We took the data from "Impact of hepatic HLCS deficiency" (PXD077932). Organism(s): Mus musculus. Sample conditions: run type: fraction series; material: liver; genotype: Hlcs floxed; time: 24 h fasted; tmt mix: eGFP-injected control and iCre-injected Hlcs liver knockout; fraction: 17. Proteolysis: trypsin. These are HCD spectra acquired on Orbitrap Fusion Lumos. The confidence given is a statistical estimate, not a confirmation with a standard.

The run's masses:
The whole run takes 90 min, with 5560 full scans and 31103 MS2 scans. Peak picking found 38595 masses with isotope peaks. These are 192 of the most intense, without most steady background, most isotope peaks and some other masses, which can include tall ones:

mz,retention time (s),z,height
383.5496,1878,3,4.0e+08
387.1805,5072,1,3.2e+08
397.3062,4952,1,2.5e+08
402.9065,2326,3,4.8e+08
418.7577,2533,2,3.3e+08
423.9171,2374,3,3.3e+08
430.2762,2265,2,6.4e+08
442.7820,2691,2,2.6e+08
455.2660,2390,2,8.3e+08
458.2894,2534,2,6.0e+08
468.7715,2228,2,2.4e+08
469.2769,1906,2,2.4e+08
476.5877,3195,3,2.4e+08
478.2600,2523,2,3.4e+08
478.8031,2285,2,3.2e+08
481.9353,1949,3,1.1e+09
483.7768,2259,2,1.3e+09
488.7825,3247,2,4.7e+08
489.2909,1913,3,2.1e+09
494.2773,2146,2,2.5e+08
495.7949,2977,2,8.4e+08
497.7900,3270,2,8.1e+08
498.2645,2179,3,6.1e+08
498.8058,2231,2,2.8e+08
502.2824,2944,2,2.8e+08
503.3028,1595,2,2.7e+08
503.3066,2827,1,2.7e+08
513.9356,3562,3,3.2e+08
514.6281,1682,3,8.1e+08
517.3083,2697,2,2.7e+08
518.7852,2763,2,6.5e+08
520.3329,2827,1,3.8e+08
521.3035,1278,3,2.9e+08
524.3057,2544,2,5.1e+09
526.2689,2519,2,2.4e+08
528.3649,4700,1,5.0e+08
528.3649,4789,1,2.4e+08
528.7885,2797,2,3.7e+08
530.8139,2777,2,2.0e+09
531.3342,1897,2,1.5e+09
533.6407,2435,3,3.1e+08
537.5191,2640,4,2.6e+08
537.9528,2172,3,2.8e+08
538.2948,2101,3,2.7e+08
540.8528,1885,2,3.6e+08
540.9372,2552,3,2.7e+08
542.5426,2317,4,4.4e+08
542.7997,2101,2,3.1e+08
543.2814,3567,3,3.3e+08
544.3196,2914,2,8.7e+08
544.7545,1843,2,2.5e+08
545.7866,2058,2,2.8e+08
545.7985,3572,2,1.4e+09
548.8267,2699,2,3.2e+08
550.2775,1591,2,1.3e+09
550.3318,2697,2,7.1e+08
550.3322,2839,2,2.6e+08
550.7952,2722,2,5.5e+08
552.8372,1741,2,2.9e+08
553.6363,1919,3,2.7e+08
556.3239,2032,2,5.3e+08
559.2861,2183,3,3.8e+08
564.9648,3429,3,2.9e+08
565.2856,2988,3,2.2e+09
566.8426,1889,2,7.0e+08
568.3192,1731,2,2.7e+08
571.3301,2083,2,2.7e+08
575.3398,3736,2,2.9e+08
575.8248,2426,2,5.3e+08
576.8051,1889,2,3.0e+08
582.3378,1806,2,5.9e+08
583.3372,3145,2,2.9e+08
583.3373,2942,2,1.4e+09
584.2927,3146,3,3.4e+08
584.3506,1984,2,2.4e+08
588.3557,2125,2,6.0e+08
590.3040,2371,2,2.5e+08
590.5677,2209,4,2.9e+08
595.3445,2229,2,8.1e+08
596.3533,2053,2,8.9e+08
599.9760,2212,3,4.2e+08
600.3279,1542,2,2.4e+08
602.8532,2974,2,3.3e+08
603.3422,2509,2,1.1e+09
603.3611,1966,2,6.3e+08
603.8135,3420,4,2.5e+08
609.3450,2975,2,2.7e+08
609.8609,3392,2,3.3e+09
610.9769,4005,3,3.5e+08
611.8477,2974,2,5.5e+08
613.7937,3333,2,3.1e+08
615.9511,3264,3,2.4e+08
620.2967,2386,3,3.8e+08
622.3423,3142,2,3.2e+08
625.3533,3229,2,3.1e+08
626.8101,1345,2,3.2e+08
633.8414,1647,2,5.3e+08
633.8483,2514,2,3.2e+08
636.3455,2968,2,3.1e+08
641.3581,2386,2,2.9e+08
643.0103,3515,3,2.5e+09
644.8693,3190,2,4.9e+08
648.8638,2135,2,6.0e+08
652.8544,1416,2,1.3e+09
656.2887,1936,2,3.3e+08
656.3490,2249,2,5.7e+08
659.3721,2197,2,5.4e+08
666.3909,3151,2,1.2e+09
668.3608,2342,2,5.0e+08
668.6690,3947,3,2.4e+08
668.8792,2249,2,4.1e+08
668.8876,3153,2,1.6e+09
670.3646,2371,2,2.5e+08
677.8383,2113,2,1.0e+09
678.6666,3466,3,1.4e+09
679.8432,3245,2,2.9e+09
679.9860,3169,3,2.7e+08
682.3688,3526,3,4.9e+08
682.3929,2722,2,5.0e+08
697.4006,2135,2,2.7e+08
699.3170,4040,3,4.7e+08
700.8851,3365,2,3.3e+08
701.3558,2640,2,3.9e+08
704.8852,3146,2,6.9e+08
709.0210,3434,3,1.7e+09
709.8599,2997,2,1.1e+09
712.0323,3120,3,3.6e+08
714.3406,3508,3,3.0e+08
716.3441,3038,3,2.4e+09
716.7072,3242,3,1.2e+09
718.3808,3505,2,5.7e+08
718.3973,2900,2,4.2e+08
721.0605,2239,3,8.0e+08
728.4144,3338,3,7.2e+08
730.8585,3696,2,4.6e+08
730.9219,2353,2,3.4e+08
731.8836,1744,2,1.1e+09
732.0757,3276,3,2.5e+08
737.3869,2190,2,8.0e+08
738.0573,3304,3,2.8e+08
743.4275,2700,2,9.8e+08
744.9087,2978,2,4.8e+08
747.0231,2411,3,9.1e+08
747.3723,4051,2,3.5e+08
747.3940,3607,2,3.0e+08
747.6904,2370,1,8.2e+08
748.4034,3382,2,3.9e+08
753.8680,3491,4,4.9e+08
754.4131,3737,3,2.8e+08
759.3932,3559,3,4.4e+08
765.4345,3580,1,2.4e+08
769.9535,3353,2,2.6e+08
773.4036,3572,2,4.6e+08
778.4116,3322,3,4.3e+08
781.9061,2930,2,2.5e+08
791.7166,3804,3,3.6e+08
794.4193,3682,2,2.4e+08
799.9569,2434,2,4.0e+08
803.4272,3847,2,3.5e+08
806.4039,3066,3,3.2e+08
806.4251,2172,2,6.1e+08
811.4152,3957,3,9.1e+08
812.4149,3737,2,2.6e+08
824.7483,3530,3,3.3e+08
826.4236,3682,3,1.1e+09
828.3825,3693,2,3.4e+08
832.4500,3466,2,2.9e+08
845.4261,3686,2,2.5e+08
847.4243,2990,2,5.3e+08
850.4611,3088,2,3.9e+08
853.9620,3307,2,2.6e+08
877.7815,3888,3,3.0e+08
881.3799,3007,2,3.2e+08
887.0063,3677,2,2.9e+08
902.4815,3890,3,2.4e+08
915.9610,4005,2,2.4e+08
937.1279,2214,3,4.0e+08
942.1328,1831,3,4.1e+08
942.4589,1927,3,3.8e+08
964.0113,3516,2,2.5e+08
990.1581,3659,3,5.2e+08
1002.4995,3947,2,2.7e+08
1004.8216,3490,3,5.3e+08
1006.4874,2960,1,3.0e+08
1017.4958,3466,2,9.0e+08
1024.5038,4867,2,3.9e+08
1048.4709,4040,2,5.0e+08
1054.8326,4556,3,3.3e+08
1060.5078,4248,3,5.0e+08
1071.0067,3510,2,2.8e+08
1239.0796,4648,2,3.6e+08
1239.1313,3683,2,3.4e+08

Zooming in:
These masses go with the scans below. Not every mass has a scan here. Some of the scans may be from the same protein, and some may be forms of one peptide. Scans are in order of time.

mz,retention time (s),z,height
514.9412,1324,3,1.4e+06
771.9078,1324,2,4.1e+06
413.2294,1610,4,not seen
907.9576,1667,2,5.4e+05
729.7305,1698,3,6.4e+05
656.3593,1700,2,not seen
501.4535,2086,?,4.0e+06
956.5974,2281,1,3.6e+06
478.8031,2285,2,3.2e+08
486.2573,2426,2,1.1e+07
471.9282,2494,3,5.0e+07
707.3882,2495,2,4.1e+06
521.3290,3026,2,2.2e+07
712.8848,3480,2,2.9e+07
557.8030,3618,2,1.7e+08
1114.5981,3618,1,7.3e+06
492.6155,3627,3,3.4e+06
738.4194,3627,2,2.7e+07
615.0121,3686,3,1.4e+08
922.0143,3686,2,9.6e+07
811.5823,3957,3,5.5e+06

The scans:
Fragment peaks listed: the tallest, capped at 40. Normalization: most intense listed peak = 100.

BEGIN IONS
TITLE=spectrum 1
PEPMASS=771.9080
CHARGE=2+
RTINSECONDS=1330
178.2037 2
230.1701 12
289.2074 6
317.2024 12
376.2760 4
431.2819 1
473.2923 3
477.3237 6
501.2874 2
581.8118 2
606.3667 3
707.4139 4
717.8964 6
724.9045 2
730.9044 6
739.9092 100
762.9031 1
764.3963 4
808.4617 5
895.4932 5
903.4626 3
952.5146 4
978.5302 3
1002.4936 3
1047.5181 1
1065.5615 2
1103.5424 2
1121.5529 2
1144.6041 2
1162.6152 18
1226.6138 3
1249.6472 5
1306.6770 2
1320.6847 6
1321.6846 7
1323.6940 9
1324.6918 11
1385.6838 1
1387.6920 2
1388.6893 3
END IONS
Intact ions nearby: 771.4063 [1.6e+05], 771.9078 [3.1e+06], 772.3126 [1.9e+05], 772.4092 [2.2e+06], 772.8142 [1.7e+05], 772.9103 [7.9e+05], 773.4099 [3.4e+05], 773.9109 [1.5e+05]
Proposed peptide: (+229.16)-SPSM(+15.99)STTETK(+229.16) [99%]
Annotated peaks: 230.1701 [tag ion] | 289.2074 [a1+] | 317.2024 [b1+] | 376.2760 [y1+] | 473.2923 [a3+] | 477.3237 [y2+] | 501.2874 [b3+] | 606.3667 [y3+] | 707.4139 [y4+] | 739.9092 [parent-CH4SO++] | 762.9031 [parent-H2O++] | 808.4617 [y5+] | 895.4932 [y6+] | 978.5302 [y7-CH4SO+] | 1002.4936 [b8-CH4SO+] | 1065.5615 [y8-CH4SO+] | 1103.5424 [b9-CH4SO+] | 1162.6152 [y9-CH4SO+] | 1226.6138 [y9+]

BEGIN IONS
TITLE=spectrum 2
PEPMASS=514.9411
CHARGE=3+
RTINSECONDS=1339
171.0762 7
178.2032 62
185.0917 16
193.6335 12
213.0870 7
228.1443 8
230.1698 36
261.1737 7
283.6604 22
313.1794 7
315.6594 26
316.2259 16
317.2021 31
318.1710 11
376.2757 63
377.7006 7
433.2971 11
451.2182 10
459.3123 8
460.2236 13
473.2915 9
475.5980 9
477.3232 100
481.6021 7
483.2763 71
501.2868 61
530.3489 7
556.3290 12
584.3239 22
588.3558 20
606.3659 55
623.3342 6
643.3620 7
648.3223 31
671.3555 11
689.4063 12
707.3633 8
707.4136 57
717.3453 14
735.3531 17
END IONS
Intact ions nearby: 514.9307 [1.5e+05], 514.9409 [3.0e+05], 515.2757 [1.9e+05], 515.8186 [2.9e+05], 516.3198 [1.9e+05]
Same neutral mass as scan 1, in a different charge state and at about the same time. Shared peaks include that scan's b1+, b3+, y1+, y2+, y3+ and y4+.
Proposed peptide: (+229.16)-SPSM(+15.99)STTETK(+229.16) [99%]
Annotated peaks: 185.0917 [int. PS] | 230.1698 [tag ion] | 317.2021 [b1+] | 376.2757 [y1+] | 459.3123 [y2-H2O+] | 473.2915 [a3+] | 477.3232 [y2+] | 483.2763 [b3-H2O+] | 501.2868 [b3+] | 584.3239 [b4-CH4SO+] | 588.3558 [y3-H2O+] | 606.3659 [y3+] | 648.3223 [b4+] | 671.3555 [b5-CH4SO+] | 689.4063 [y4-H2O+] | 707.3633 [a5+] | 707.4136 [y4+] | 717.3453 [b5-H2O+] | 735.3531 [b5+]

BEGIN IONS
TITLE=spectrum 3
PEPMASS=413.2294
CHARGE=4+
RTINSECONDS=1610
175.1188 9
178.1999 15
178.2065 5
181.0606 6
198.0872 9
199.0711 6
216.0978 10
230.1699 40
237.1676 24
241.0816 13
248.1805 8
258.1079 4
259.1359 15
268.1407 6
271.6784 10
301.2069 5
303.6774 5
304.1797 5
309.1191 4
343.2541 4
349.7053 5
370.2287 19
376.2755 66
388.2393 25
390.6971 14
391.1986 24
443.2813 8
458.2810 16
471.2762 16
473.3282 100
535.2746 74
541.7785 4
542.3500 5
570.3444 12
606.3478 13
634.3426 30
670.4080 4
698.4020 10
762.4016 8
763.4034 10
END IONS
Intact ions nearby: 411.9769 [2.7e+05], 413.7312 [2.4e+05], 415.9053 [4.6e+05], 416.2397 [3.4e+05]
Proposed peptide: (+229.16)-ASM(+15.99)VQSQEAPK(+229.16) [99%]
Annotated peaks: 198.0872 [int. QS-H2O] | 216.0978 [int. QS] | 230.1699 [tag ion] | 237.1676 [y2++] | 258.1079 [int. QE] | 301.2069 [b1+] | 370.2287 [b2-H2O+] | 376.2755 [y1+] | 388.2393 [b2+] | 471.2762 [b3-CH4SO+] | 473.3282 [y2+] | 535.2746 [b3+] | 570.3444 [b4-CH4SO+] | 606.3478 [a4+] | 634.3426 [b4+] | 698.4020 [b5-CH4SO+] | 762.4016 [b5+]

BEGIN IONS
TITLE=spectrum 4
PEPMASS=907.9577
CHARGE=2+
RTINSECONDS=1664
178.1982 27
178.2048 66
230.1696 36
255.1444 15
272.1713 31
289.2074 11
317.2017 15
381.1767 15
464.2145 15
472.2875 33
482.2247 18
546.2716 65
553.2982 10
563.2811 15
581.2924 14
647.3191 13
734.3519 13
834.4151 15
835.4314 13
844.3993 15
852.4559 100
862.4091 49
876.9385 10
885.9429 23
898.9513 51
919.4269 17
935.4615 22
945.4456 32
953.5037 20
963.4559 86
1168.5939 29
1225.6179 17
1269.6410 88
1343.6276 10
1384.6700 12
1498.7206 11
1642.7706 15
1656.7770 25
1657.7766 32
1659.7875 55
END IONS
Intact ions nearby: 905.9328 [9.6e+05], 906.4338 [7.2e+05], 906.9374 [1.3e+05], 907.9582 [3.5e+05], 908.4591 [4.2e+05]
Proposed peptide: (+229.16)-SNDTSQTPPGETVPR [99%]
Annotated peaks: 230.1696 [tag ion] | 255.1444 [y2-NH3+] | 272.1713 [y2+] | 289.2074 [a1+] | 317.2017 [b1+] | 381.1767 [int. PPGE] | 472.2875 [y4+] | 482.2247 [int. PPGET] | 546.2716 [b3+] | 581.2924 [int. PPGETV] | 647.3191 [b4+] | 734.3519 [b5+] | 834.4151 [a6+] | 835.4314 [y8-NH3+] | 844.3993 [b6-H2O+] | 852.4559 [y8+] | 862.4091 [b6+] | 898.9513 [parent-H2O++] | 935.4615 [a7+] | 945.4456 [b7-H2O+] | 953.5037 [y9+] | 963.4559 [b7+] | 1168.5939 [y11+] | 1269.6410 [y12+] | 1343.6276 [b11+] | 1384.6700 [y13+] | 1498.7206 [y14+]

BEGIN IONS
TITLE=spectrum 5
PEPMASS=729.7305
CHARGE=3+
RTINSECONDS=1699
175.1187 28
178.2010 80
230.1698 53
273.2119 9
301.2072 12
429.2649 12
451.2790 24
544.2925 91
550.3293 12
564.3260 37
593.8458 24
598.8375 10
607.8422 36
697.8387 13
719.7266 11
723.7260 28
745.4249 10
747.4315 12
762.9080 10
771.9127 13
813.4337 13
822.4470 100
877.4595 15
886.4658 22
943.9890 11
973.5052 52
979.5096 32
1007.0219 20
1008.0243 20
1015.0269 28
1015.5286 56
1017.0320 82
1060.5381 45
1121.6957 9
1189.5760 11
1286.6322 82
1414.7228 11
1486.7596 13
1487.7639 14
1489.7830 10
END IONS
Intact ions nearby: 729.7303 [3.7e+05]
Proposed peptide: (+229.16)-AQDK(+229.16)PESPSGSTQIQR [99%]
Annotated peaks: 175.1187 [y1+] | 230.1698 [tag ion] | 273.2119 [a1+] | 301.2072 [b1+] | 429.2649 [b2+] | 451.2790 [b4++] | 544.2925 [b3+] | 564.3260 [b6++] | 598.8375 [b7-H2O++] | 607.8422 [b7++] | 723.7260 [parent-H2O+++] | 762.9080 [b11-H2O++] | 771.9127 [b11++] | 813.4337 [b12-H2O++] | 877.4595 [b13-H2O++] | 886.4658 [b13++] | 943.9890 [y15++] | 973.5052 [y9+] | 1060.5381 [y10+] | 1189.5760 [y11+] | 1286.6322 [y12+]

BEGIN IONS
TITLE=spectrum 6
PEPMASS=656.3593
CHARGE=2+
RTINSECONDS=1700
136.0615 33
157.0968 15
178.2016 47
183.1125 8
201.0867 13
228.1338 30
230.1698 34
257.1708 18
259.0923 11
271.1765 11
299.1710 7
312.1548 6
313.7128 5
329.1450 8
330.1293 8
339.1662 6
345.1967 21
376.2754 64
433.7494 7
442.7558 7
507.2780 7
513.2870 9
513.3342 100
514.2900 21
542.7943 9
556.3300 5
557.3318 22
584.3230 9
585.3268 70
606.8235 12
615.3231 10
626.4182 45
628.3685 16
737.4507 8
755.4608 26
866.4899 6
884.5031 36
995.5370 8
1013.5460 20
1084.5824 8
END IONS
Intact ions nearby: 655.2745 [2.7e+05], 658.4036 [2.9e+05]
Proposed peptide: VGAAEEELHK(+229.16) [99%]
Annotated peaks: 157.0968 [b2+] | 201.0867 [int. AE] | 228.1338 [b3+] | 230.1698 [tag ion] | 259.0923 [int. EE] | 271.1765 [a4+] | 299.1710 [b4+] | 329.1450 [int. GAAE] | 330.1293 [int. AEE] | 376.2754 [y1+] | 433.7494 [y5-H2O++] | 442.7558 [y5++] | 507.2780 [y6++] | 513.3342 [y2+] | 542.7943 [y7++] | 606.8235 [y9++] | 626.4182 [y3+] | 737.4507 [y4-H2O+] | 755.4608 [y4+] | 866.4899 [y5-H2O+] | 884.5031 [y5+] | 995.5370 [y6-H2O+] | 1013.5460 [y6+] | 1084.5824 [y7+]

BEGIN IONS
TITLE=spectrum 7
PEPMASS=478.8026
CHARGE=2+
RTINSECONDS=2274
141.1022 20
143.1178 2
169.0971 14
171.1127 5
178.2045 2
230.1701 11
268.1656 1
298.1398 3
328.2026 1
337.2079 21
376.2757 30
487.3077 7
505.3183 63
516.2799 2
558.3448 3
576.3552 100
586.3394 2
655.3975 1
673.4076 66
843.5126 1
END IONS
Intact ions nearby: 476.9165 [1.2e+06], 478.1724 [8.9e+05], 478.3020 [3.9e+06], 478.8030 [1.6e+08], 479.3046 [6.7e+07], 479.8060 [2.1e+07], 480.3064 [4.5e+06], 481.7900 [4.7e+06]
Proposed peptide: LGIPAEK(+229.16) [99%]
Annotated peaks: 141.1022 [int. PA-CO] | 143.1178 [a2+] | 169.0971 [int. PA] | 171.1127 [b2+] | 230.1701 [tag ion] | 268.1656 [int. GIP] | 298.1398 [int. PAE] | 328.2026 [y4-H2O++] | 337.2079 [y4++] | 376.2757 [y1+] | 487.3077 [y2-H2O+] | 505.3183 [y2+] | 558.3448 [y3-H2O+] | 576.3552 [y3+] | 655.3975 [y4-H2O+] | 673.4076 [y4+] | 843.5126 [y6+]

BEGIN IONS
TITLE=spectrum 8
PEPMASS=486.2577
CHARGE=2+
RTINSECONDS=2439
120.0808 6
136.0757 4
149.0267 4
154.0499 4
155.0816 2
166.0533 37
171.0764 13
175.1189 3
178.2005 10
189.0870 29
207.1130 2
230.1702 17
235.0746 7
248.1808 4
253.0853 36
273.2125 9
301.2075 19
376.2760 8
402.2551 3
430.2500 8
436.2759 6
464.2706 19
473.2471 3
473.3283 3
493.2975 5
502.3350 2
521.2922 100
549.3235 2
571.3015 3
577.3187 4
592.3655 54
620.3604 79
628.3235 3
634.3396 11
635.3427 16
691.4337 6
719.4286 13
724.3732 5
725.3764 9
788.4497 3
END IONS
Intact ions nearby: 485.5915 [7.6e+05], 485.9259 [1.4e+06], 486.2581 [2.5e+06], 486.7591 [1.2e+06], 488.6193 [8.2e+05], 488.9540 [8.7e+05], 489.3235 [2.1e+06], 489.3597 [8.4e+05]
Proposed peptide: (+229.16)-AYGVVSM(+15.99) [99%]
Annotated peaks: 136.0757 [immonium Y] | 166.0533 [y1+] | 189.0870 [y2-CH4SO+] | 230.1702 [tag ion] | 235.0746 [y2-H2O+] | 253.0853 [y2+] | 273.2125 [a1+] | 301.2075 [b1+] | 436.2759 [a2+] | 464.2706 [b2+] | 493.2975 [a3+] | 521.2922 [b3+] | 592.3655 [a4+] | 620.3604 [b4+] | 691.4337 [a5+] | 719.4286 [b5+] | 788.4497 [b6-H2O+]

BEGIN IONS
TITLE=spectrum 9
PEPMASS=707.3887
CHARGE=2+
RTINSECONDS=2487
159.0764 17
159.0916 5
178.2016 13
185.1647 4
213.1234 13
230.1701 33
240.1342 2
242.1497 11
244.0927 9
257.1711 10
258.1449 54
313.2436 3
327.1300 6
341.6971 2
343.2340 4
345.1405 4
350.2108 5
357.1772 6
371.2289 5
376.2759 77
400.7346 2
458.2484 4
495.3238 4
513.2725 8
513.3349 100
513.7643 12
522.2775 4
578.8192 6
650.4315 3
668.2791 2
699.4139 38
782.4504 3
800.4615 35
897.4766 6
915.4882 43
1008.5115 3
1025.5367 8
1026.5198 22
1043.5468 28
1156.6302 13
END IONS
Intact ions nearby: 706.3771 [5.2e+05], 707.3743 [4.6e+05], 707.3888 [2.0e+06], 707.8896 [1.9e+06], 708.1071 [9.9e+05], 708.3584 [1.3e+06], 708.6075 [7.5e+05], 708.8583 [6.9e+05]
Proposed peptide: TGVIQDTWHK(+229.16) [99%]
Annotated peaks: 159.0764 [b2+] | 159.0916 [immonium W] | 230.1701 [tag ion] | 240.1342 [b3-H2O+] | 242.1497 [int. IQ] | 244.0927 [int. QD] | 258.1449 [b3+] | 327.1300 [int. QDT-H2O] | 343.2340 [a4+] | 345.1405 [int. QDT] | 357.1772 [int. IQD] | 371.2289 [b4+] | 376.2759 [y1+] | 458.2484 [y5++] | 495.3238 [y2-H2O+] | 513.2725 [y6-H2O++] | 513.3349 [y2+] | 513.7643 [y6-NH3++] | 522.2775 [y6++] | 578.8192 [y7++] | 699.4139 [y3+] | 782.4504 [y4-H2O+] | 800.4615 [y4+] | 897.4766 [y5-H2O+] | 915.4882 [y5+] | 1025.5367 [y6-H2O+] | 1026.5198 [y6-NH3+] | 1043.5468 [y6+] | 1156.6302 [y7+]

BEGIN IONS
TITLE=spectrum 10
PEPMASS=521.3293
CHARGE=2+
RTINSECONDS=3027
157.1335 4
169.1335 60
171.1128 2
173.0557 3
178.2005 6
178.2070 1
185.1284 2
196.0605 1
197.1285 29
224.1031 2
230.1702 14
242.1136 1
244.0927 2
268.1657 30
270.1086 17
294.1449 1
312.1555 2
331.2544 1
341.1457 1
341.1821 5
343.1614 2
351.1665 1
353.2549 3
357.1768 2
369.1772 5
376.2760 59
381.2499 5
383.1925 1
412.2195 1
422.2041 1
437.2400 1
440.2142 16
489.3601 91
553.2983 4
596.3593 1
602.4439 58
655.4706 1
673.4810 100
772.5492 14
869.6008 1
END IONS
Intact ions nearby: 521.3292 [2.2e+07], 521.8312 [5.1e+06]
Proposed peptide: GDPVAILK(+229.16) [99%]
Annotated peaks: 157.1335 [int. AI-CO] | 169.1335 [int. PV-CO] | 171.1128 [int. VA] | 173.0557 [b2+] | 185.1284 [int. AI] | 197.1285 [int. PV] | 230.1702 [tag ion] | 242.1136 [a3+] | 268.1657 [int. PVA] | 270.1086 [b3+] | 312.1555 [int. DPV] | 341.1821 [a4+] | 351.1665 [b4-H2O+] | 369.1772 [b4+] | 376.2760 [y1+] | 381.2499 [int. PVAI] | 383.1925 [int. DPVA] | 412.2195 [a5+] | 422.2041 [b5-H2O+] | 440.2142 [b5+] | 489.3601 [y2+] | 553.2983 [b6+] | 602.4439 [y3+] | 655.4706 [y4-H2O+] | 673.4810 [y4+] | 772.5492 [y5+] | 869.6008 [y6+]

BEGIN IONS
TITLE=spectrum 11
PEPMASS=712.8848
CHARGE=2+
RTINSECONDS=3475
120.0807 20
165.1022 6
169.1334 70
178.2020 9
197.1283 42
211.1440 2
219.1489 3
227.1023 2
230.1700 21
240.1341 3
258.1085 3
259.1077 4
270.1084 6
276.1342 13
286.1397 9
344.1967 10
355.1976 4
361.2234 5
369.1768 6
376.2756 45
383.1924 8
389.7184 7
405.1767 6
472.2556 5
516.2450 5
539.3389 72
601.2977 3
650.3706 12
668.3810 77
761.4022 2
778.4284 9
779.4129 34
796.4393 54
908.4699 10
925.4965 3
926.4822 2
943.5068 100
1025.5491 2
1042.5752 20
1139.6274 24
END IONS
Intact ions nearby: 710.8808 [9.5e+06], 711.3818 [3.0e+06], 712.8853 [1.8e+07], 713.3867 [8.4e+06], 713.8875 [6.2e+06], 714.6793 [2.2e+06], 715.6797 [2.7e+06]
Proposed peptide: GDIPVFQEYK(+229.16) [99%]
Annotated peaks: 120.0807 [immonium F] | 169.1334 [int. PV-CO] | 197.1283 [int. PV] | 211.1440 [int. IP] | 230.1700 [tag ion] | 258.1085 [int. QE] | 276.1342 [int. FQ] | 286.1397 [b3+] | 344.1967 [int. PVF] | 355.1976 [a4+] | 376.2756 [y1+] | 383.1924 [b4+] | 405.1767 [int. FQE] | 472.2556 [y5++] | 539.3389 [y2+] | 601.2977 [int. PVFQE] | 650.3706 [y3-H2O+] | 668.3810 [y3+] | 778.4284 [y4-H2O+] | 779.4129 [y4-NH3+] | 796.4393 [y4+] | 925.4965 [y5-H2O+] | 926.4822 [y5-NH3+] | 943.5068 [y5+] | 1025.5491 [y6-NH3+] | 1042.5752 [y6+] | 1139.6274 [y7+]

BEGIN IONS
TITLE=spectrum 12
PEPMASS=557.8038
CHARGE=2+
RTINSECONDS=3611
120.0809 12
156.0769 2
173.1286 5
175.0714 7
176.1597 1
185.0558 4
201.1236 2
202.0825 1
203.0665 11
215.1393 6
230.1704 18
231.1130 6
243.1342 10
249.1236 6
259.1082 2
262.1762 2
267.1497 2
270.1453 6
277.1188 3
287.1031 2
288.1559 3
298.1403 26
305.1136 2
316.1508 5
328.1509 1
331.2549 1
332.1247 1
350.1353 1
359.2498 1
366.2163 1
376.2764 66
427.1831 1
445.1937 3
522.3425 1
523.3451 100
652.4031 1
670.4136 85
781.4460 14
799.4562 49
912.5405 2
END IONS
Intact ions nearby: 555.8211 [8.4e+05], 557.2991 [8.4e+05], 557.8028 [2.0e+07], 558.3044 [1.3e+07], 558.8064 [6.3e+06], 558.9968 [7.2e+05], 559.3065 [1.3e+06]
Proposed peptide: DSIEFFK(+229.16) [99%]
Annotated peaks: 120.0809 [immonium F] | 173.1286 [int. SI-CO] | 175.0714 [a2+] | 185.0558 [b2-H2O+] | 201.1236 [int. SI] | 203.0665 [b2+] | 215.1393 [int. IE-CO] | 230.1704 [tag ion] | 243.1342 [int. IE] | 249.1236 [int. EF-CO] | 259.1082 [int. EF-H2O] | 277.1188 [int. EF] | 288.1559 [a3+] | 298.1403 [b3-H2O+] | 316.1508 [b3+] | 359.2498 [y1-NH3+] | 376.2764 [y1+] | 427.1831 [b4-H2O+] | 445.1937 [b4+] | 523.3451 [y2+] | 652.4031 [y3-H2O+] | 670.4136 [y3+] | 781.4460 [y4-H2O+] | 799.4562 [y4+] | 912.5405 [y5+]

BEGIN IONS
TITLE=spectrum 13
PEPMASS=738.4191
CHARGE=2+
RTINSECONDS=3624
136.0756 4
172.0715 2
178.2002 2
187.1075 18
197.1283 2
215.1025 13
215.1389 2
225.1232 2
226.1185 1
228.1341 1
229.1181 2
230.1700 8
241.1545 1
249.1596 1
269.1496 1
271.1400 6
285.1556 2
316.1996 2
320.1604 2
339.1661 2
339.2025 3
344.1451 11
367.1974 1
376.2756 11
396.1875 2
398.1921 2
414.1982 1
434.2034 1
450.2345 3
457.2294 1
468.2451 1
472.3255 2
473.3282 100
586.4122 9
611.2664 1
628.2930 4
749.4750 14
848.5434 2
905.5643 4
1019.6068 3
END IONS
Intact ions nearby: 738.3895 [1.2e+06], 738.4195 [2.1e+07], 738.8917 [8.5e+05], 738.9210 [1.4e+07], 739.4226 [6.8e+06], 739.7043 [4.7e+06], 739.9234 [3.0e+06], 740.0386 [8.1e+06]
Proposed peptide: DVELNGVYIPK(+229.16) [99%]
Annotated peaks: 136.0756 [immonium Y] | 172.0715 [int. NG] | 187.1075 [a2+] | 215.1025 [b2+] | 228.1341 [int. LN] | 229.1181 [int. VE] | 230.1700 [tag ion] | 271.1400 [int. NGV] | 285.1556 [int. LNG] | 320.1604 [int. GVY] | 344.1451 [b3+] | 376.2756 [y1+] | 414.1982 [int. ELNG] | 434.2034 [int. NGVY] | 457.2294 [b4+] | 473.3282 [y2+] | 586.4122 [y3+] | 611.2664 [b6-NH3+] | 628.2930 [b6+] | 749.4750 [y4+] | 848.5434 [y5+] | 905.5643 [y6+] | 1019.6068 [y7+]

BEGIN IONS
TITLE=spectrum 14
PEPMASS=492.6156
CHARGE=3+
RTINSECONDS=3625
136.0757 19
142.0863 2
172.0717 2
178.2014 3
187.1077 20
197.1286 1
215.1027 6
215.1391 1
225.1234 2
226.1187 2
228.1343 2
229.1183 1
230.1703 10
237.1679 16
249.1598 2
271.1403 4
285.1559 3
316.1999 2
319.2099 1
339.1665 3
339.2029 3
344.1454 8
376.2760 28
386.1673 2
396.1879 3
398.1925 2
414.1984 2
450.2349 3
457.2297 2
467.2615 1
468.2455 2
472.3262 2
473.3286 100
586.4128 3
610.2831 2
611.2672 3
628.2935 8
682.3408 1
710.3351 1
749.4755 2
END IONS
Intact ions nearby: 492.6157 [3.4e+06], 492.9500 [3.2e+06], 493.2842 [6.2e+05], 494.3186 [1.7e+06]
Same neutral mass as scan 13, in a different charge state and at about the same time. The peaks in common include that scan's b2+, b3+, b4+, b6+, y1+, y2+, y3+ and y4+.
Proposed peptide: DVELNGVYIPK(+229.16) [99%]
Annotated peaks: 136.0757 [immonium Y] | 172.0717 [int. NG] | 187.1077 [a2+] | 215.1027 [b2+] | 228.1343 [int. LN] | 229.1183 [int. VE] | 230.1703 [tag ion] | 237.1679 [y2++] | 271.1403 [int. NGV] | 285.1559 [int. LNG] | 344.1454 [b3+] | 376.2760 [y1+] | 414.1984 [int. ELNG] | 457.2297 [b4+] | 473.3286 [y2+] | 586.4128 [y3+] | 610.2831 [b6-H2O+] | 611.2672 [b6-NH3+] | 628.2935 [b6+] | 710.3351 [b7-NH3+] | 749.4755 [y4+]

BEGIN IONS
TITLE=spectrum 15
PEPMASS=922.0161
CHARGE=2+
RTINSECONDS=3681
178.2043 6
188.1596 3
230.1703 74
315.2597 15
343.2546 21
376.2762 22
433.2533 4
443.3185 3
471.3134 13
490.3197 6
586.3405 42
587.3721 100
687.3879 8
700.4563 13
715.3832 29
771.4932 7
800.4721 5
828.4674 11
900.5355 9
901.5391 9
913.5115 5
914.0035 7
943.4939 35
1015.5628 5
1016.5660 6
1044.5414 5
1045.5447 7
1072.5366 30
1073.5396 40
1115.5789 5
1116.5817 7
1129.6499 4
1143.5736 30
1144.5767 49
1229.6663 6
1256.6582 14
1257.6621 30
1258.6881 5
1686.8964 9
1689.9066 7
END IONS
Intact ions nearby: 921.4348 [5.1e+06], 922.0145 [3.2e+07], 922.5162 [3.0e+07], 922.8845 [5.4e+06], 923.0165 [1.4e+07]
Proposed peptide: (+229.16)-LQDEIDEALPNK(+229.16) [99%]
Annotated peaks: 230.1703 [tag ion] | 315.2597 [a1+] | 343.2546 [b1+] | 376.2762 [y1+] | 443.3185 [a2+] | 471.3134 [b2+] | 490.3197 [y2+] | 586.3405 [b3+] | 587.3721 [y3+] | 687.3879 [a4+] | 700.4563 [y4+] | 715.3832 [b4+] | 771.4932 [y5+] | 800.4721 [a5+] | 828.4674 [b5+] | 900.5355 [y6+] | 901.5391 [y6+ 13C] | 943.4939 [b6+] | 1015.5628 [y7+] | 1016.5660 [y7+ 13C] | 1044.5414 [a7+] | 1072.5366 [b7+] | 1073.5396 [b7+ 13C] | 1115.5789 [a8+] | 1116.5817 [a8+ 13C] | 1143.5736 [b8+] | 1256.6582 [b9+]

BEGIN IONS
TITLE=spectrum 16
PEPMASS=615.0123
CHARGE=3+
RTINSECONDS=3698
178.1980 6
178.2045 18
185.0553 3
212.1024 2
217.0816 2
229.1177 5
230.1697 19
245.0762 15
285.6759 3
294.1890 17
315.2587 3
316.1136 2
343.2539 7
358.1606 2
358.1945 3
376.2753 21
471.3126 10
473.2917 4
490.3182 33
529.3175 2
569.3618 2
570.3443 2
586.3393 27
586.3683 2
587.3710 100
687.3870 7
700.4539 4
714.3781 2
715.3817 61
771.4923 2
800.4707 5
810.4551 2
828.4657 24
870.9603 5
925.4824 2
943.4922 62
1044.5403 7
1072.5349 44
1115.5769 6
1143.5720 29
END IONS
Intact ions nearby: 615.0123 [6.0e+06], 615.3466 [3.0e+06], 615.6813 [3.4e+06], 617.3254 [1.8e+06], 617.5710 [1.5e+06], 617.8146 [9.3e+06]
Same neutral mass as scan 15, in a different charge state and at about the same time. Recurring here: that scan's b6+, b7+, b8+, y1+, y2+, y3+, y4+ and y5+.
Proposed peptide: (+229.16)-LQDEIDEALPNK(+229.16) [99%]
Annotated peaks: 212.1024 [int. PN] | 217.0816 [int. DE-CO] | 229.1177 [int. ID] | 230.1697 [tag ion] | 245.0762 [int. DE] | 285.6759 [y3-NH3++] | 294.1890 [y3++] | 315.2587 [a1+] | 316.1136 [int. DEA] | 343.2539 [b1+] | 358.1606 [int. DEI] | 376.2753 [y1+] | 471.3126 [b2+] | 473.2917 [y2-NH3+] | 490.3182 [y2+] | 569.3618 [y3-H2O+] | 570.3443 [y3-NH3+] | 586.3393 [b3+] | 587.3710 [y3+] | 687.3870 [a4+] | 700.4539 [y4+] | 715.3817 [b4+] | 771.4923 [y5+] | 800.4707 [a5+] | 810.4551 [b5-H2O+] | 828.4657 [b5+] | 925.4824 [b6-H2O+] | 943.4922 [b6+] | 1044.5403 [a7+] | 1072.5349 [b7+] | 1115.5769 [a8+] | 1143.5720 [b8+]

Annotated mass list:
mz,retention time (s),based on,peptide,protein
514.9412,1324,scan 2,(+229.16)-SPSM(+15.99)STTETK(+229.16),Cast
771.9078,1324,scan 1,(+229.16)-SPSM(+15.99)STTETK(+229.16),Cast
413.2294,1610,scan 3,(+229.16)-ASM(+15.99)VQSQEAPK(+229.16),Rrbp1
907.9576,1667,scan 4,(+229.16)-SNDTSQTPPGETVPR,Cast
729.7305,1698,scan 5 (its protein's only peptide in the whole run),(+229.16)-AQDK(+229.16)PESPSGSTQIQR,Myo9b (rests on one peptide)
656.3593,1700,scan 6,VGAAEEELHK(+229.16),Rrbp1
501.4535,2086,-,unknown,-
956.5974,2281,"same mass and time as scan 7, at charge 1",LGIPAEK(+229.16),Acaa1a (or a close relative)
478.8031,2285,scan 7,LGIPAEK(+229.16),Acaa1a (or a close relative)
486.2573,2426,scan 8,(+229.16)-AYGVVSM(+15.99),Acaa1a (or a close relative)
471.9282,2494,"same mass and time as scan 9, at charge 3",TGVIQDTWHK(+229.16),Rrbp1
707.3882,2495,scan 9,TGVIQDTWHK(+229.16),Rrbp1
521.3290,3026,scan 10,GDPVAILK(+229.16),Rrbp1
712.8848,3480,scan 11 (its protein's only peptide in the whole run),GDIPVFQEYK(+229.16),Cyp2e1 (rests on one peptide)
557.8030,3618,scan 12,DSIEFFK(+229.16),Cyp3a11 (or a close relative)
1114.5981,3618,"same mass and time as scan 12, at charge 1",DSIEFFK(+229.16),Cyp3a11 (or a close relative)
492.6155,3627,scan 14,DVELNGVYIPK(+229.16),Cyp3a11 (or a close relative)
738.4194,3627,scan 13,DVELNGVYIPK(+229.16),Cyp3a11 (or a close relative)
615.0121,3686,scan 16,(+229.16)-LQDEIDEALPNK(+229.16),Cyp3a11
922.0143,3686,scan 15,(+229.16)-LQDEIDEALPNK(+229.16),Cyp3a11
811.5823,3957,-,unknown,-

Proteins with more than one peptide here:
- Scans 1, 2 and 4: 2 peptides of Calpastatin (Cast, P51125). These scans cover residues 81-90 and 473-487 of its 788 residues.
- Scans 3, 6, 9 and 10: 4 peptides of Ribosome-binding protein 1 (Rrbp1, Q99PL5). These scans cover residues 813-823, 881-890, 895-902 and 1359-1368 of its 1605 residues.
- Scans 7 and 8: 2 peptides of 3-ketoacyl-CoA thiolase A, peroxisomal (Acaa1a, Q921H8). These scans cover residues 359-365 and 401-407 of its 424 residues. Each could also come from a close relative.
- Scans 12, 13, 14, 15 and 16: 3 peptides of Cytochrome P450 3A11 (Cyp3a11, Q64459). These scans cover residues 244-250, 332-343 and 381-391 of its 504 residues. 2 of the peptides could also come from a close relative.